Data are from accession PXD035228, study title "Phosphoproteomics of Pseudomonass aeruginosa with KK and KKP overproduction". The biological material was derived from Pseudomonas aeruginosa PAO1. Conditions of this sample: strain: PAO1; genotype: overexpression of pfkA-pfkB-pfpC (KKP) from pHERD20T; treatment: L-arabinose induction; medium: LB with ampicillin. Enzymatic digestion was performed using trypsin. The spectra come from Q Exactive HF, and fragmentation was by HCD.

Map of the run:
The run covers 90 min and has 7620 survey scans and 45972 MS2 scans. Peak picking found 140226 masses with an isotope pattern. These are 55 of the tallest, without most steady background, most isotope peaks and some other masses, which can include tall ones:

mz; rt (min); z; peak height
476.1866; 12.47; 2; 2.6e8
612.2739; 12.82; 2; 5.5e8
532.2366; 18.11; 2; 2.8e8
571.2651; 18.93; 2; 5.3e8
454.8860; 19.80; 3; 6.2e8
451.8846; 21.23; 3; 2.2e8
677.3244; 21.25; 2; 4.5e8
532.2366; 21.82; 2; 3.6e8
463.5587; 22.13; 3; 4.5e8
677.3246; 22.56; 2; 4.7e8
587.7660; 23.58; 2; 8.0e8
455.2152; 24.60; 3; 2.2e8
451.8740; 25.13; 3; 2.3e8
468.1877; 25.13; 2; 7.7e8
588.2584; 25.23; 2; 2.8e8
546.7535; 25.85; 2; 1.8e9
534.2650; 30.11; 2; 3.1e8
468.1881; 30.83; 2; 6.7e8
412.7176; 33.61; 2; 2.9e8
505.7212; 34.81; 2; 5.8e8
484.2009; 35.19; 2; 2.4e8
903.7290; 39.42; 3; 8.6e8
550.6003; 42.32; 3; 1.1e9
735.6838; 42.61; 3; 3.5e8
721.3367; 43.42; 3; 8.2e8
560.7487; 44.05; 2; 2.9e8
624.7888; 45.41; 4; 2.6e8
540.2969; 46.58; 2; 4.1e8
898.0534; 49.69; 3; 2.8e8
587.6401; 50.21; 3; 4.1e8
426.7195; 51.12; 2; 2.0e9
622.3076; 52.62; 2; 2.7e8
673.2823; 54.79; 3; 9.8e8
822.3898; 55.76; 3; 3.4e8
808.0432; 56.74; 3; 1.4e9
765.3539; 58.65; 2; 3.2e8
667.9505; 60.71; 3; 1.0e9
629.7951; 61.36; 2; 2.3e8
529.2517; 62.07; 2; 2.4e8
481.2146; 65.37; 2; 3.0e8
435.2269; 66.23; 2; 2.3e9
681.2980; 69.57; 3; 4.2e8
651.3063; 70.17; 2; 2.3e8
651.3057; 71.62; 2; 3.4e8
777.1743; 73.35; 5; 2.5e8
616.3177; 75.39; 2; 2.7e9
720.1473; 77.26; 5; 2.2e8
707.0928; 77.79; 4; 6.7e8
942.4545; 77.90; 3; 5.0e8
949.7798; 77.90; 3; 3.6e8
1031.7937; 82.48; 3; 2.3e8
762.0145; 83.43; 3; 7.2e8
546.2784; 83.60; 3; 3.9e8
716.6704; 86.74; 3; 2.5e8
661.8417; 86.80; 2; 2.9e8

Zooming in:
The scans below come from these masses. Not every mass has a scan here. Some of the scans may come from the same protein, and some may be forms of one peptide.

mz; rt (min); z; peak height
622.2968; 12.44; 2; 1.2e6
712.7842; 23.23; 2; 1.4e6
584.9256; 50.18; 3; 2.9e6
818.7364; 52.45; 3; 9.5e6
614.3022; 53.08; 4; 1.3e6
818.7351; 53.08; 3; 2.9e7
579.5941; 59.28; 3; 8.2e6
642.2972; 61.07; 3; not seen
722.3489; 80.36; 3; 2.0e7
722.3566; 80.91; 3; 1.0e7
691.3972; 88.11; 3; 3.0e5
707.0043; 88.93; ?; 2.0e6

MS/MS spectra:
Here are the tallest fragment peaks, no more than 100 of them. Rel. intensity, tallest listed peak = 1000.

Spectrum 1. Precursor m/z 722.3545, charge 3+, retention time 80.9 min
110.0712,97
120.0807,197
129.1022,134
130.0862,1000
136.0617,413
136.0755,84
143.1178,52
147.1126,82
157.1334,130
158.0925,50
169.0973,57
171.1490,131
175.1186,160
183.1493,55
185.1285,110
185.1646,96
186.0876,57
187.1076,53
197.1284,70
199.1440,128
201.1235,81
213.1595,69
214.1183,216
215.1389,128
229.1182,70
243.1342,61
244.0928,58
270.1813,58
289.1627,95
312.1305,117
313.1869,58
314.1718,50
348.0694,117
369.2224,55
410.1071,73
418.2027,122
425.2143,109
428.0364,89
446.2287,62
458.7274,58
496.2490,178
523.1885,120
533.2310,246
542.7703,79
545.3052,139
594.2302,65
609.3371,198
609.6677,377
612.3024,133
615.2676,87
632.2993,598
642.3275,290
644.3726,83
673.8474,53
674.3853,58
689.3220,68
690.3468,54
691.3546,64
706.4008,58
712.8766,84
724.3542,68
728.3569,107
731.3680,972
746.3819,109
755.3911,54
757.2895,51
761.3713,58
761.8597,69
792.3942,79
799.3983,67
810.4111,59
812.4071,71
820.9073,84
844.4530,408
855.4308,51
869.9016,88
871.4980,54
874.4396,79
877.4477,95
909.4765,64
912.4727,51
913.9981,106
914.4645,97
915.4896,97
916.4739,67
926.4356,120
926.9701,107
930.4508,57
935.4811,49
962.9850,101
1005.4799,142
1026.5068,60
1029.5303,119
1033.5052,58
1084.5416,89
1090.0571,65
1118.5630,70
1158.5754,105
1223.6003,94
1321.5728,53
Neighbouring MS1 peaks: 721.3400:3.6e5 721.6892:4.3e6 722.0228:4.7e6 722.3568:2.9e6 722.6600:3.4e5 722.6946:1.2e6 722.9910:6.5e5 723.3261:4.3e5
Potential peptides:
* S[Phospho]QNLALGGSVENAIVVDENR (99%)
From: UDP-3-O-acyl-N-acetylglucosamine deacetylase (lpxC, P47205)
Interpreted peaks:
175.1186  y1 +R
289.1627  y2 +N
418.2027  y3 +E
533.2310  y4 +D
632.2993  y5 +V
731.3680  y6 +V
844.4530  y7 +I
915.4896  y8 +A
1029.5303  y9 +N
1158.5754  y10 +E
935.4811  y18^2
410.1071  b3 +S[Phospho]QN
523.1885  b4 +L
594.2302  b5 +A
1321.5728  b13
158.0925  y1-NH3
615.2676  y5-NH3
926.9701  y18-NH3^2
312.1305  b3-H3PO4
425.2143  b4-H3PO4
496.2490  b5-H3PO4
609.3371  b6-H3PO4
810.4111  b9-H3PO4
909.4765  b10-H3PO4
1223.6003  b13-H3PO4
314.1718  int. VVD

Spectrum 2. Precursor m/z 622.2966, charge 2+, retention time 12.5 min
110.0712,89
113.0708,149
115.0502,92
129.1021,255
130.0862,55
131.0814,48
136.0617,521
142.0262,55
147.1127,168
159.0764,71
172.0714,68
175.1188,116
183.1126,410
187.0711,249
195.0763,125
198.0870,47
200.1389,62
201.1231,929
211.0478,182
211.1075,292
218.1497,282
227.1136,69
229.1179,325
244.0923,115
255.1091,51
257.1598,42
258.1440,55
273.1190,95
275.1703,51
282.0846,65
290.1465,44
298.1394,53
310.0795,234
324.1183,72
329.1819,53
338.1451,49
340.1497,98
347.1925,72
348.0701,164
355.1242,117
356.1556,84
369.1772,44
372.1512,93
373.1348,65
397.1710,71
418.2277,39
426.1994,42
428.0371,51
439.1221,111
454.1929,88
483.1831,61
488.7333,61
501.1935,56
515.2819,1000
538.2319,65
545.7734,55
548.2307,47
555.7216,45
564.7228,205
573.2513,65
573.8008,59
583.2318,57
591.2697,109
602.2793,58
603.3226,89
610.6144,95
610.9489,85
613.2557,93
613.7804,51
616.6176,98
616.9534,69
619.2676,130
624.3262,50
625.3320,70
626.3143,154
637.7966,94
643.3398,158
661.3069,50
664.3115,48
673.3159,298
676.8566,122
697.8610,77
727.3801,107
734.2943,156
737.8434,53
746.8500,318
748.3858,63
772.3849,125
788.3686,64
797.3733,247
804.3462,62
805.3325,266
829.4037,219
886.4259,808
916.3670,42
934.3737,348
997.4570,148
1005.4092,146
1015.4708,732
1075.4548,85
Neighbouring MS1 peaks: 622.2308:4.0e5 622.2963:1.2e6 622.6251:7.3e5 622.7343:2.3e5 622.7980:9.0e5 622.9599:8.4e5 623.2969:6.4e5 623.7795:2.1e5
Potential peptides:
* EVEGGEQPAEAK (99%)
From: Dihydrolipoyllysine-residue acetyltransferase component of pyruvate dehydrogenase complex (aceF, Q59638)
Interpreted peaks:
147.1127  y1 +K
218.1497  y2 +A
347.1925  y3 +E
418.2277  y4 +A
515.2819  y5 +P
643.3398  y6 +Q
772.3849  y7 +E
829.4037  y8 +G
886.4259  y9 +G
1015.4708  y10 +E
229.1179  b2 +EV
129.1021  y1-H2O
130.0862  y1-NH3
200.1389  y2-H2O
329.1819  y3-H2O
625.3320  y6-H2O
626.3143  y6-NH3
997.4570  y10-H2O
211.1075  b2-H2O
340.1497  b3-H2O
397.1710  b4-H2O
454.1929  b5-H2O
583.2318  b6-H2O
201.1231  a2
613.7804  p-NH3^2
115.0502  int. GG
159.0764  int. EG-CO
187.0711  int. EG
244.0923  int. EGG
298.1394  int. PAE
369.1772  int. PAEA
372.1512  int. GGEQ
373.1348  int. EGGE
426.1994  int. EQPA

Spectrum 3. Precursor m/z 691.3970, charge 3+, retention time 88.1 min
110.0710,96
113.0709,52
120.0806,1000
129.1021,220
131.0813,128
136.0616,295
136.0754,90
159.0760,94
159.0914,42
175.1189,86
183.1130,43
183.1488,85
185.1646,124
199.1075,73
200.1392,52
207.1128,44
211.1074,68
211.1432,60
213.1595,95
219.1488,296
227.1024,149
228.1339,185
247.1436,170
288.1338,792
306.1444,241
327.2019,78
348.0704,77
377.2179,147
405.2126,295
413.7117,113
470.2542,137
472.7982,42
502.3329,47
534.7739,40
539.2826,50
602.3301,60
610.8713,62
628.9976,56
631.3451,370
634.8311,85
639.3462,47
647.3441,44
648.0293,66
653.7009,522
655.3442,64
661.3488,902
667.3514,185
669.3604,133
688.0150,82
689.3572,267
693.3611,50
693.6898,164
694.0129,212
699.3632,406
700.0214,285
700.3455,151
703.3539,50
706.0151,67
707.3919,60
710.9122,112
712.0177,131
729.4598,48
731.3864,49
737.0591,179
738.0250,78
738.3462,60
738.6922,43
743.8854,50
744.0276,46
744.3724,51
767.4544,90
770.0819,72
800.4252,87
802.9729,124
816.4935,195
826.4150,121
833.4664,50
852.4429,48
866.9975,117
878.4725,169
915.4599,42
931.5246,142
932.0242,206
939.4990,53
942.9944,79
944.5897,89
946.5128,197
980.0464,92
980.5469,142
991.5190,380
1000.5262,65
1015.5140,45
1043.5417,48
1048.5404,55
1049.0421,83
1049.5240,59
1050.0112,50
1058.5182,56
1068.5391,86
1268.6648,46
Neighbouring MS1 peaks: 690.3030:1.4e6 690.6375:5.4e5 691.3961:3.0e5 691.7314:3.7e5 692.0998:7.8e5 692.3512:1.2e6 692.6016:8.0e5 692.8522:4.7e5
Potential peptides:
* LPEQAIAEYLKSNITLLR (90%)
From: Aconitate hydratase B (acnB, Q9I2V5)
Interpreted peaks:
175.1189  y1 +R
502.3329  y4 +TLL
729.4598  y6 +NI
816.4935  y7 +S
944.5897  y8 +K
472.7982  y8^2
610.8713  y10^2 +YL
710.9122  y12^2 +AE
767.4544  y13^2 +I
802.9729  y14^2 +A
866.9975  y15^2 +Q
931.5246  y16^2 +E
980.0464  y17^2 +P
653.7009  y17^3
211.1432  b2 +LP
539.2826  b5 +EQA
852.4429  b8 +IAE
1015.5140  b9 +Y
183.1488  a2
136.0754  Imm-Y
932.0242  y16^2 iso1
980.5469  y17^2 iso1

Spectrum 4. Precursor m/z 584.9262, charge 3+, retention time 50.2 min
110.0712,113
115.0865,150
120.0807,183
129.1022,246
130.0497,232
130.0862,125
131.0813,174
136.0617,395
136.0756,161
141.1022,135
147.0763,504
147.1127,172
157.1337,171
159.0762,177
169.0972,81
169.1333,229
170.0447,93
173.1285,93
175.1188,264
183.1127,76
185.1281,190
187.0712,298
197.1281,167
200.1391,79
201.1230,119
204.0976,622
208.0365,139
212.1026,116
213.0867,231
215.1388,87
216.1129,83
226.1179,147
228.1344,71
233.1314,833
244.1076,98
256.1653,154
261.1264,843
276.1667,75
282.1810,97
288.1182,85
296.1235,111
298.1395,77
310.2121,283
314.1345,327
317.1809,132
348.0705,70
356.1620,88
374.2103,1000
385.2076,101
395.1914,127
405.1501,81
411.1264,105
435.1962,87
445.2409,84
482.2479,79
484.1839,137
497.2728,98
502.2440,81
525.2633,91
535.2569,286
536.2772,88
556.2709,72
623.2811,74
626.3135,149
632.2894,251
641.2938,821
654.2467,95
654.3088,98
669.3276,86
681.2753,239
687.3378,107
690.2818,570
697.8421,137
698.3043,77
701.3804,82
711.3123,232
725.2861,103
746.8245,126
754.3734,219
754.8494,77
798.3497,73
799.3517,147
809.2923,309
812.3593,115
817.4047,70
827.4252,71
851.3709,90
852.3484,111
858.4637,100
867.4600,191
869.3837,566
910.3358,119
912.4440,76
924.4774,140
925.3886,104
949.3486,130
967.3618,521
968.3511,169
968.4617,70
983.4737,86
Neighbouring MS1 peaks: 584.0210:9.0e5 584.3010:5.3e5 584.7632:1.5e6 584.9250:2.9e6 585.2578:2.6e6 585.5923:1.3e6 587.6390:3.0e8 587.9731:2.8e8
Potential peptides:
* M[Oxidation]LLPDTVGTGGDS[Phospho]HTR (95%)
From: Aconitate hydratase B (acnB, Q9I2V5)
Interpreted peaks:
175.1188  y1 +R
276.1667  y2 +T
809.2923  y7
405.1501  y7^2
910.3358  y8 +T
967.3618  y9 +G
484.1839  y9^2
690.2818  y13^2
746.8245  y14^2 +L
261.1264  b2 +M[Oxidation]L
374.2103  b3 +L
687.3378  b6 +PDT
482.2479  y4-H3PO4
711.3123  y7-H3PO4
356.1620  y7-H3PO4^2
812.3593  y8-H3PO4
869.3837  y9-H3PO4
949.3486  y9-H2O
435.1962  y9-H3PO4^2
968.4617  y10-H3PO4
535.2569  y11-H3PO4^2
641.2938  y13-H3PO4^2
681.2753  y13-H2O^2
697.8421  y14-H3PO4^2
754.3734  y15-H3PO4^2
197.1281  b2-CH4SO
310.2121  b3-CH4SO
669.3276  b6-H2O
233.1314  a2
131.0813  int. GT-CO
159.0762  int. GT
173.1285  int. TV-CO
183.1127  int. TV-H2O
201.1230  int. TV
213.0867  int. PD
296.1235  int. PDT-H2O
314.1345  int. PDT
110.0712  Imm-H

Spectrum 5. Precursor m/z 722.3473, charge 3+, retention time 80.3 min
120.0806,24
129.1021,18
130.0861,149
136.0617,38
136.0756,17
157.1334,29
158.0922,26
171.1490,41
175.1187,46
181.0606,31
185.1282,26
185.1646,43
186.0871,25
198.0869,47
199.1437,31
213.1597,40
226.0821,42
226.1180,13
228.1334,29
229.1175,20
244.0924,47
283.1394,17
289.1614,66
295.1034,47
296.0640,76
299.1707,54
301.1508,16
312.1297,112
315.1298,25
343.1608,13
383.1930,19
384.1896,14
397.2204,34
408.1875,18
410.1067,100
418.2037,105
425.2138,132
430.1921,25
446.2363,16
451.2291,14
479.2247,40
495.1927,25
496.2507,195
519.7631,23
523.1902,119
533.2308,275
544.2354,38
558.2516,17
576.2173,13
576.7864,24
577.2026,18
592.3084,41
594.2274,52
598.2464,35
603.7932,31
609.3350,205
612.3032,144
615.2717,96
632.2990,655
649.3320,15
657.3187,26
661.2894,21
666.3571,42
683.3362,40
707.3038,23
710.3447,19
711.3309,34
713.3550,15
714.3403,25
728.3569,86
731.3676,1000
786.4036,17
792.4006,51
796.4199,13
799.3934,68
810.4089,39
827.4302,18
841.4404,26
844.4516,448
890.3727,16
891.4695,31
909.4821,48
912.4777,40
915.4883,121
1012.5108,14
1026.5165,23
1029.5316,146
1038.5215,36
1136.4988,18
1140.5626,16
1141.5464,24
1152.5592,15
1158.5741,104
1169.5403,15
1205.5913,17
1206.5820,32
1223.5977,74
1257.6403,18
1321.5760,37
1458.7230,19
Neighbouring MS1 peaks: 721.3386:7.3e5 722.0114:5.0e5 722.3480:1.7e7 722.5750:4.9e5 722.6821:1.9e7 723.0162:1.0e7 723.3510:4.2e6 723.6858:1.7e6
Same precursor as scan 1. Recurring here: scan 1's y3, y4, y5, y6, y7, y8, y9 and y10.
Potential peptides:
* S[Phospho]QNLALGGSVENAIVVDENR (99%)
From: UDP-3-O-acyl-N-acetylglucosamine deacetylase (lpxC, P47205)
Interpreted peaks:
175.1187  y1 +R
289.1614  y2 +N
418.2037  y3 +E
533.2308  y4 +D
632.2990  y5 +V
731.3676  y6 +V
844.4516  y7 +I
915.4883  y8 +A
1029.5316  y9 +N
1158.5741  y10 +E
1257.6403  y11 +V
1458.7230  y14 +GGS
786.4036  y15^2 +L
296.0640  b2 +S[Phospho]Q
410.1067  b3 +N
523.1902  b4 +L
594.2274  b5 +A
1136.4988  b11
1321.5760  b13 +NA
158.0922  y1-NH3
615.2717  y5-NH3
713.3550  y6-H2O
714.3403  y6-NH3
827.4302  y7-NH3
1012.5108  y9-NH3
1140.5626  y10-H2O
1141.5464  y10-NH3
198.0869  b2-H3PO4
312.1297  b3-H3PO4
425.2138  b4-H3PO4
496.2507  b5-H3PO4
576.2173  b5-H2O
577.2026  b5-NH3
609.3350  b6-H3PO4
666.3571  b7-H3PO4
810.4089  b9-H3PO4
890.3727  b9-H2O
909.4821  b10-H3PO4
1038.5215  b11-H3PO4
1152.5592  b12-H3PO4
1223.5977  b13-H3PO4
495.1927  a4
157.1334  int. LA-CO
171.1490  int. VV-CO
185.1282  int. LA
185.1646  int. IV-CO
186.0871  int. NA
199.1437  int. VV
213.1597  int. IV
226.0821  int. EN-H2O
228.1334  int. NL
229.1175  int. VE
244.0924  int. EN
299.1707  int. NLA
301.1508  int. GGSV
315.1298  int. ENA
343.1608  int. VEN
430.1921  int. SVEN

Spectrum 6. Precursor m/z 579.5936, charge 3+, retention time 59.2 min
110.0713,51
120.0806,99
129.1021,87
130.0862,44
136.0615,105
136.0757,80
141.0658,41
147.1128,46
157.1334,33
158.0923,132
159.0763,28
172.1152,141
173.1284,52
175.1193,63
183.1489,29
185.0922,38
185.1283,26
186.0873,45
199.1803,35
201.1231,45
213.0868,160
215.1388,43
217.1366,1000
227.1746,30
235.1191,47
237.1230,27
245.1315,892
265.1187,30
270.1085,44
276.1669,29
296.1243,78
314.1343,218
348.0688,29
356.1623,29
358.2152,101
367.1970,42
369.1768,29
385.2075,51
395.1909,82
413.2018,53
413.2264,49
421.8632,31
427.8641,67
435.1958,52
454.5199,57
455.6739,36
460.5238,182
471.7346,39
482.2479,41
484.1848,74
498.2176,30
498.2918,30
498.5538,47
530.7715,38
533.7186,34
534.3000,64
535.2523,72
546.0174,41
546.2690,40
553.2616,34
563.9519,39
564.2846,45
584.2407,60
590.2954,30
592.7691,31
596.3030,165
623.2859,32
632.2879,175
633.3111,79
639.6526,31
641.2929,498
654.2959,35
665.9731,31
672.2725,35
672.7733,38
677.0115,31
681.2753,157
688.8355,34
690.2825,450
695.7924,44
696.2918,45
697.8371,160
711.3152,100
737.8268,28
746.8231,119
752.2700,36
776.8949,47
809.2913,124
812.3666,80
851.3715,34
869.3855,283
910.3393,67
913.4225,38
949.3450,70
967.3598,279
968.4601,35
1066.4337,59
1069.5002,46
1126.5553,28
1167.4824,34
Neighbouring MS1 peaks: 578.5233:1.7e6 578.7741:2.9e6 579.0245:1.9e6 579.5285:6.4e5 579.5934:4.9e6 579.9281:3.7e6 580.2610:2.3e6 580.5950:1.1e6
Compared with scan 4, this peptide measures about 16.00 Da lighter. Shared peaks include that scan's y1, y2, y7, y8, y9, y9^2, y13^2 and y14^2. Shifted by that mass: that scan's b2 to 245.1315, b3 to 358.2152.
Potential peptides:
* MLLPDTVGTGGDS[Phospho]HTR (99%)
From: Aconitate hydratase B (acnB, Q9I2V5)
Interpreted peaks:
175.1193  y1 +R
276.1669  y2 +T
413.2264  y3 +H
752.2700  y6 +GDS[Phospho]
809.2913  y7 +G
910.3393  y8 +T
455.6739  y8^2
967.3598  y9 +G
484.1848  y9^2
1066.4337  y10 +V
533.7186  y10^2
1167.4824  y11 +T
584.2407  y11^2
690.2825  y13^2 +PD
460.5238  y13^3
746.8231  y14^2 +L
498.2176  y14^3
245.1315  b2 +ML
358.2152  b3 +L
158.0923  y1-NH3
482.2479  y4-H3PO4
654.2959  y6-H3PO4
711.3152  y7-H3PO4
356.1623  y7-H3PO4^2
812.3666  y8-H3PO4
869.3855  y9-H3PO4
949.3450  y9-H2O
435.1958  y9-H3PO4^2
968.4601  y10-H3PO4
1069.5002  y11-H3PO4
535.2523  y11-H3PO4^2
592.7691  y12-H3PO4^2
641.2929  y13-H3PO4^2
681.2753  y13-H2O^2
697.8371  y14-H3PO4^2
737.8268  y14-H2O^2
217.1366  a2
141.0658  int. GT-H2O
159.0763  int. GT
173.1284  int. TV-CO
185.0922  int. PD-CO
199.1803  int. LL-CO
201.1231  int. TV
213.0868  int. PD
227.1746  int. LL
296.1243  int. PDT-H2O
314.1343  int. PDT
413.2018  int. PDTV
110.0713  Imm-H
498.5538  y14^3 iso1

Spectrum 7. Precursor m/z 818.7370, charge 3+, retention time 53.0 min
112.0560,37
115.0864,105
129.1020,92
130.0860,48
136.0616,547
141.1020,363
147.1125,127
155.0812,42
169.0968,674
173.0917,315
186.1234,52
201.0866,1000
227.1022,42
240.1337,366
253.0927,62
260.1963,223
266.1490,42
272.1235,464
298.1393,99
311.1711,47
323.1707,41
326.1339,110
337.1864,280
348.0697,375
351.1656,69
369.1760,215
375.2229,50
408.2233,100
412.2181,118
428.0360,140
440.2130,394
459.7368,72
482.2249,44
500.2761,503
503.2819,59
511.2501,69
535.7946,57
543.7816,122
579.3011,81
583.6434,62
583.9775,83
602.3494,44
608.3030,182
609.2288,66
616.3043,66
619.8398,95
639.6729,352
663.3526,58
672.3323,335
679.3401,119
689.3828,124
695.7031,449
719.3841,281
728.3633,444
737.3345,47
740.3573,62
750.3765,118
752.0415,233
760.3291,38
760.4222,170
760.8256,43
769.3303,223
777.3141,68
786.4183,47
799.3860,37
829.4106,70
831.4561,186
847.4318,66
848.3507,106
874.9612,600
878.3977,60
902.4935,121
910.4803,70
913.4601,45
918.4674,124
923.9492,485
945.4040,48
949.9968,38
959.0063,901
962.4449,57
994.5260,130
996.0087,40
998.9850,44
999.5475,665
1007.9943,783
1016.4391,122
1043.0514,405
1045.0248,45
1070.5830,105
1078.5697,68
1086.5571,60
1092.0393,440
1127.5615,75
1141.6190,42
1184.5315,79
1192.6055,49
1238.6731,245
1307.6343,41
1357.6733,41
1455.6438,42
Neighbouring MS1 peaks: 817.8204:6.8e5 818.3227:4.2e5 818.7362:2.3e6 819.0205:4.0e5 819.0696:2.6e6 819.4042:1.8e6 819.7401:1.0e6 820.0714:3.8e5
Potential peptides:
* AEAPAPAPSES[Phospho]KPAAPAAASVQDIK (55%)
* AEAPAPAPS[Phospho]ESKPAAPAAASVQDIK (40%)
From: Dihydrolipoyllysine-residue acetyltransferase component of pyruvate dehydrogenase complex (aceF, Q59638)
Interpreted peaks, taking the likeliest candidate:
147.1125  y1 +K
260.1963  y2 +I
375.2229  y3 +D
503.2819  y4 +Q
602.3494  y5 +V
689.3828  y6 +S
760.4222  y7 +A
831.4561  y8 +A
902.4935  y9 +A
999.5475  y10 +P
500.2761  y10^2
1070.5830  y11 +A
535.7946  y11^2
1141.6190  y12 +A
1238.6731  y13 +P
619.8398  y13^2
923.9492  y18^2
1007.9943  y20^2 +PA
1092.0393  y22^2 +PA
728.3633  y22^3
1127.5615  y23^2 +A
752.0415  y23^3
201.0866  b2 +AE
272.1235  b3 +A
369.1760  b4 +P
440.2130  b5 +A
608.3030  b7 +PA
1455.6438  b15
129.1020  y1-H2O
130.0860  y1-NH3
874.9612  y18-H3PO4^2
910.4803  y19-H3PO4^2
959.0063  y20-H3PO4^2
998.9850  y20-H2O^2
994.5260  y21-H3PO4^2
1043.0514  y22-H3PO4^2
1078.5697  y23-H3PO4^2
351.1656  b4-H2O
1357.6733  b15-H3PO4
679.3401  b15-H3PO4^2
173.0917  a2
412.2181  a5
141.1020  int. AP-CO
169.0968  int. AP
240.1337  int. APA
266.1490  int. PAP
298.1393  int. EAP
311.1711  int. AAPA
337.1864  int. APAP
408.2233  int. PAAPA
482.2249  int. PAPSE
609.2288  int. PSES[Phospho]K

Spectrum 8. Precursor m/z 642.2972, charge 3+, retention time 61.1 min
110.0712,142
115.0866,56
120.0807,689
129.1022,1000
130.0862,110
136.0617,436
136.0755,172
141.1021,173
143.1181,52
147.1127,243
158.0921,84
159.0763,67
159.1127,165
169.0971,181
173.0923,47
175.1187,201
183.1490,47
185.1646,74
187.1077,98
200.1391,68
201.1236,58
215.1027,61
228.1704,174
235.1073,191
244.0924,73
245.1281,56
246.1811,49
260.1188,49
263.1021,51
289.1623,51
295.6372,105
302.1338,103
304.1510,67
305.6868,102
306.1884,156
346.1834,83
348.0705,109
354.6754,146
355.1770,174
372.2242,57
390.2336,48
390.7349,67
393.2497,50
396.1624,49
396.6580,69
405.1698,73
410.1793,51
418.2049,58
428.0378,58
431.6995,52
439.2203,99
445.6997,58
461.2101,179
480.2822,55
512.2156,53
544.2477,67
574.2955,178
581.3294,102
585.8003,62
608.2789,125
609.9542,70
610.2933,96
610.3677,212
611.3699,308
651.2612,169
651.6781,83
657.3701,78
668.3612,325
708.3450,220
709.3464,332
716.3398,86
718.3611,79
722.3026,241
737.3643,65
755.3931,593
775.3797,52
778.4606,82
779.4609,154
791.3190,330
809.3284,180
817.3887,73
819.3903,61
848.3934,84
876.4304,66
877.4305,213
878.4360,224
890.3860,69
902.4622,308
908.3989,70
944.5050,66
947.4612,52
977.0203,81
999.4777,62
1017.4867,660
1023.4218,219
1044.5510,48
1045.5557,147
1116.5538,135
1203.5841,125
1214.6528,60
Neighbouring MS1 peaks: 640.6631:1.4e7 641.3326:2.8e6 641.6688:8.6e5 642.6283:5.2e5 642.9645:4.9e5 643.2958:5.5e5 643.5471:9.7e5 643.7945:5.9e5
Potential peptides:
* GRT[Phospho]QQASVDFSSTSFVK (99%)
From: UDP-3-O-acyl-N-acetylglucosamine deacetylase (lpxC, P47205)
Interpreted peaks:
147.1127  y1 +K
246.1811  y2 +V
393.2497  y3 +F
480.2822  y4 +S
581.3294  y5 +T
668.3612  y6 +S
755.3931  y7 +S
902.4622  y8 +F
1017.4867  y9 +D
1116.5538  y10 +V
1203.5841  y11 +S
651.2612  b5
722.3026  b6 +A
809.3284  b7 +S
405.1698  b7^2
908.3989  b8 +V
1023.4218  b9 +D
512.2156  b9^2
129.1022  y1-H2O
130.0862  y1-NH3
228.1704  y2-H2O
999.4777  y9-H2O
791.3190  b7-H2O
396.1624  b7-H2O^2
396.6580  b7-NH3^2
890.3860  b8-H2O
445.6997  b8-H2O^2
302.1338  int. SVD
120.0807  Imm-F

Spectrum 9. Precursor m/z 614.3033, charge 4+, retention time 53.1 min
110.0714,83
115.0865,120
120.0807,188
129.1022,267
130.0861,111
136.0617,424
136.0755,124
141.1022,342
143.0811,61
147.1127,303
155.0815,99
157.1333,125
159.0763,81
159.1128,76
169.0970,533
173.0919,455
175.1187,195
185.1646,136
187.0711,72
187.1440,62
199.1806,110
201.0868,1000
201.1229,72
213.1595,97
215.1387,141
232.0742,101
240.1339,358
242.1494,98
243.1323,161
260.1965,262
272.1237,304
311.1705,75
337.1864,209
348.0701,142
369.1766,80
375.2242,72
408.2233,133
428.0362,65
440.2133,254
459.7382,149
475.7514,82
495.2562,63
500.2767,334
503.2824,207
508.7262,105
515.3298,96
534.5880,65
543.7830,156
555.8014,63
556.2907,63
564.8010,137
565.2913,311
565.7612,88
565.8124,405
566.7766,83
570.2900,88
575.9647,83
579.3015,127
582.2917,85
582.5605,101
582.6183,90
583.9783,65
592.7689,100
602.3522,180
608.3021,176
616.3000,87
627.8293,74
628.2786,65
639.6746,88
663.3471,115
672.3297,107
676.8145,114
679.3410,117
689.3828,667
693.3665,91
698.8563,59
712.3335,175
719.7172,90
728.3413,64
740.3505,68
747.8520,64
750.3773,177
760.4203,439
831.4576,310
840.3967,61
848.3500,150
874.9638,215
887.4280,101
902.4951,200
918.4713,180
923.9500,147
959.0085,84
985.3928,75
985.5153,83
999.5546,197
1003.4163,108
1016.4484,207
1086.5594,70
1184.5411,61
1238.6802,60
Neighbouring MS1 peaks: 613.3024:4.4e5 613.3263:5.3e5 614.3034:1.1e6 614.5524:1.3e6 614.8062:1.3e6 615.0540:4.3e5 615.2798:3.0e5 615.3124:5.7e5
Potential peptides:
* AEAPAPAPSES[Phospho]KPAAPAAASVQDIK (50%)
* AEAPAPAPS[Phospho]ESKPAAPAAASVQDIK (50%)
From: Dihydrolipoyllysine-residue acetyltransferase component of pyruvate dehydrogenase complex (aceF, Q59638)
Interpreted peaks, taking the likeliest candidate:
147.1127  y1 +K
260.1965  y2 +I
375.2242  y3 +D
503.2824  y4 +Q
602.3522  y5 +V
689.3828  y6 +S
760.4203  y7 +A
831.4576  y8 +A
902.4951  y9 +A
999.5546  y10 +P
500.2767  y10^2
1238.6802  y13 +PAA
923.9500  y18^2
616.3000  y18^3
672.3297  y20^3 +PA
201.0868  b2 +AE
272.1237  b3 +A
369.1766  b4 +P
440.2133  b5 +A
608.3021  b7 +PA
129.1022  y1-H2O
130.0861  y1-NH3
874.9638  y18-H3PO4^2
959.0085  y20-H3PO4^2
679.3410  b15-H3PO4^2
173.0919  a2
115.0865  int. AA-CO
141.1022  int. AP-CO
143.0811  int. AA
159.0763  int. AS
169.0970  int. AP
240.1339  int. APA
311.1705  int. AAPA
337.1864  int. APAP
408.2233  int. PAAPA

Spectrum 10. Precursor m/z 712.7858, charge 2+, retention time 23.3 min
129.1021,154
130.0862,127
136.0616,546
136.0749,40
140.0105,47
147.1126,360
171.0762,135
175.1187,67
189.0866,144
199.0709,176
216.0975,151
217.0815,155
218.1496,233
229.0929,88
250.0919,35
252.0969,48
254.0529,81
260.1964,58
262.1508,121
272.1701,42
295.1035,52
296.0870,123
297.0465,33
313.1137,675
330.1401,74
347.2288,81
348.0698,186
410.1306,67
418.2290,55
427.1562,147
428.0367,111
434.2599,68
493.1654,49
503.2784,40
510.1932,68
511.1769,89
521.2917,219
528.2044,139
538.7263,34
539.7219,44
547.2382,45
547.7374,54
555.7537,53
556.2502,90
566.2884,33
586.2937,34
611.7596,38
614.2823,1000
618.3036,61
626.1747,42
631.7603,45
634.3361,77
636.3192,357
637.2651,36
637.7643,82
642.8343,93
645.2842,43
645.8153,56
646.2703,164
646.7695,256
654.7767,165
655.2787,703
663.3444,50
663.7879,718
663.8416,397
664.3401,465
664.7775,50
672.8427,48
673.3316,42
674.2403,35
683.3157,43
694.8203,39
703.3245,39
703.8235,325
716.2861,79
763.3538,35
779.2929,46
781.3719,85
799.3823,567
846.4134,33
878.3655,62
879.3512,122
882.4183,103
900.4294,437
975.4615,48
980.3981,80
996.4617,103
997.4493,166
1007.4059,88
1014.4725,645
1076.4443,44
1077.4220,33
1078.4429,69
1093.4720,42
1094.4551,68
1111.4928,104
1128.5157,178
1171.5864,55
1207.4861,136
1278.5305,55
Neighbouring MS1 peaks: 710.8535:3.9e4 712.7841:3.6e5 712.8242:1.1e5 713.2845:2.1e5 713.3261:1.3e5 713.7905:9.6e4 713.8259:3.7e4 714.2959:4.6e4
Potential peptides:
* S[Phospho]ENNTYDSSSIK (99%)
From: DNA gyrase subunit B (gyrB, Q9I7C2)
Interpreted peaks:
147.1126  y1 +K
260.1964  y2 +I
347.2288  y3 +S
434.2599  y4 +S
521.2917  y5 +S
636.3192  y6 +D
799.3823  y7 +Y
900.4294  y8 +T
1014.4725  y9 +N
1128.5157  y10 +N
297.0465  b2 +S[Phospho]E
626.1747  b5 +NNT
129.1021  y1-H2O
130.0862  y1-NH3
503.2784  y5-H2O
618.3036  y6-H2O
781.3719  y7-H2O
882.4183  y8-H2O
996.4617  y9-H2O
997.4493  y9-NH3
1111.4928  y10-NH3
555.7537  y10-H2O^2
556.2502  y10-NH3^2
199.0709  b2-H3PO4
313.1137  b3-H3PO4
427.1562  b4-H3PO4
528.2044  b5-H3PO4
140.0105  a1
663.7879  p-H3PO4^2
216.0975  int. NT
229.0929  int. NN
330.1401  int. NNT
136.0749  Imm-Y

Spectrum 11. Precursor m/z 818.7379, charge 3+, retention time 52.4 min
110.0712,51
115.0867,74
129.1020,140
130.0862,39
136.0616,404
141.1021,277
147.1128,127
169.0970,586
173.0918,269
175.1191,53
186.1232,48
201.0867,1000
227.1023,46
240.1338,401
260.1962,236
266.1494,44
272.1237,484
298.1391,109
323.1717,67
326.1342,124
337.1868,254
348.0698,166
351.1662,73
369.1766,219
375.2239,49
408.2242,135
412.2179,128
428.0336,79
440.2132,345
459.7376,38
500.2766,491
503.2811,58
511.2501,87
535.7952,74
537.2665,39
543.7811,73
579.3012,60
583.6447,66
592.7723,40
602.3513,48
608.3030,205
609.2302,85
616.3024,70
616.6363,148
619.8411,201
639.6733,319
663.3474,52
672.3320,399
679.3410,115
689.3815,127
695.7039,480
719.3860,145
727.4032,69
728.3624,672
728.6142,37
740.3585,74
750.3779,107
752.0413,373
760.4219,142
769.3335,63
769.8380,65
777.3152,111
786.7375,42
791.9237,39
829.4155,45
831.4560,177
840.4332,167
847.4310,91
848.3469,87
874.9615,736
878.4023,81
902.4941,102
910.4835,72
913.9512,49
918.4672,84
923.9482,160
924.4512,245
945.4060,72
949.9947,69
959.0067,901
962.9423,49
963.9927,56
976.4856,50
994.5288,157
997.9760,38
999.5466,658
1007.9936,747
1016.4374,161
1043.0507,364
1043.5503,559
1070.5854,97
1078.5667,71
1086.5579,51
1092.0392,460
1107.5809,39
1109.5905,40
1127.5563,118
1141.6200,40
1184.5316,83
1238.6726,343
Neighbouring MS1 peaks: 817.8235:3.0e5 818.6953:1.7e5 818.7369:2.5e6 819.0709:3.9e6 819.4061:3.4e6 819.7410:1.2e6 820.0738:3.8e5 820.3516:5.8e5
Potential peptides:
* AEAPAPAPS[Phospho]ESKPAAPAAASVQDIK (95%)
From: Dihydrolipoyllysine-residue acetyltransferase component of pyruvate dehydrogenase complex (aceF, Q59638)
Interpreted peaks:
147.1128  y1 +K
260.1962  y2 +I
375.2239  y3 +D
503.2811  y4 +Q
602.3513  y5 +V
689.3815  y6 +S
760.4219  y7 +A
831.4560  y8 +A
902.4941  y9 +A
999.5466  y10 +P
500.2766  y10^2
1070.5854  y11 +A
535.7952  y11^2
1141.6200  y12 +A
1238.6726  y13 +P
619.8411  y13^2
727.4032  y15^2 +SK
791.9237  y16^2 +E
923.9482  y18^2 +PS[Phospho]
1007.9936  y20^2 +PA
1092.0392  y22^2 +PA
728.3624  y22^3
1127.5563  y23^2 +A
752.0413  y23^3
201.0867  b2 +AE
272.1237  b3 +A
369.1766  b4 +P
440.2132  b5 +A
537.2665  b6 +P
608.3030  b7 +A
129.1020  y1-H2O
130.0862  y1-NH3
874.9615  y18-H3PO4^2
910.4835  y19-H3PO4^2
959.0067  y20-H3PO4^2
994.5288  y21-H3PO4^2
1043.0507  y22-H3PO4^2
1078.5667  y23-H3PO4^2
351.1662  b4-H2O
679.3410  b15-H3PO4^2
173.0918  a2
412.2179  a5
141.1021  int. AP-CO
169.0970  int. AP
240.1338  int. APA
266.1494  int. PAP
298.1391  int. EAP
337.1868  int. APAP
408.2242  int. PAAPA
609.2302  int. PS[Phospho]ESK
924.4512  y18^2 iso1
1043.5503  y22-H3PO4^2 iso1

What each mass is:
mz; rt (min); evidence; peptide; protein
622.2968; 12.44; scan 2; EVEGGEQPAEAK; aceF
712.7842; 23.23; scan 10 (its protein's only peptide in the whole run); S[Phospho]ENNTYDSSSIK; gyrB (rests on one peptide)
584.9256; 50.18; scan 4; M[Oxidation]LLPDTVGTGGDS[Phospho]HTR; acnB
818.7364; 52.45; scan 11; AEAPAPAPS[Phospho]ESKPAAPAAASVQDIK; aceF
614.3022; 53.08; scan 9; AEAPAPAPSES[Phospho]KPAAPAAASVQDIK (site uncertain); aceF
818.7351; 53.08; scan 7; AEAPAPAPSES[Phospho]KPAAPAAASVQDIK (site uncertain); aceF
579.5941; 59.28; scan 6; MLLPDTVGTGGDS[Phospho]HTR; acnB
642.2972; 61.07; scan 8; GRT[Phospho]QQASVDFSSTSFVK; lpxC
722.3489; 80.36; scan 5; S[Phospho]QNLALGGSVENAIVVDENR; lpxC
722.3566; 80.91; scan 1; S[Phospho]QNLALGGSVENAIVVDENR; lpxC
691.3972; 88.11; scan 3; LPEQAIAEYLKSNITLLR; acnB
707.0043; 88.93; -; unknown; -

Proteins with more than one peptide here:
- Scans 1, 5 and 8: 2 peptides of UDP-3-O-acyl-N-acetylglucosamine deacetylase (lpxC, P47205). These scans cover residues 167-183 and 202-221 of its 303 residues.
- Scans 2, 7, 9 and 11: 2 peptides of Dihydrolipoyllysine-residue acetyltransferase component of pyruvate dehydrogenase complex (aceF, Q59638). These scans cover residues 75-86 and 99-123 of its 547 residues.
- Scans 3, 4 and 6: 2 peptides of Aconitate hydratase B (acnB, Q9I2V5). These scans cover residues 489-504 and 614-631 of its 869 residues.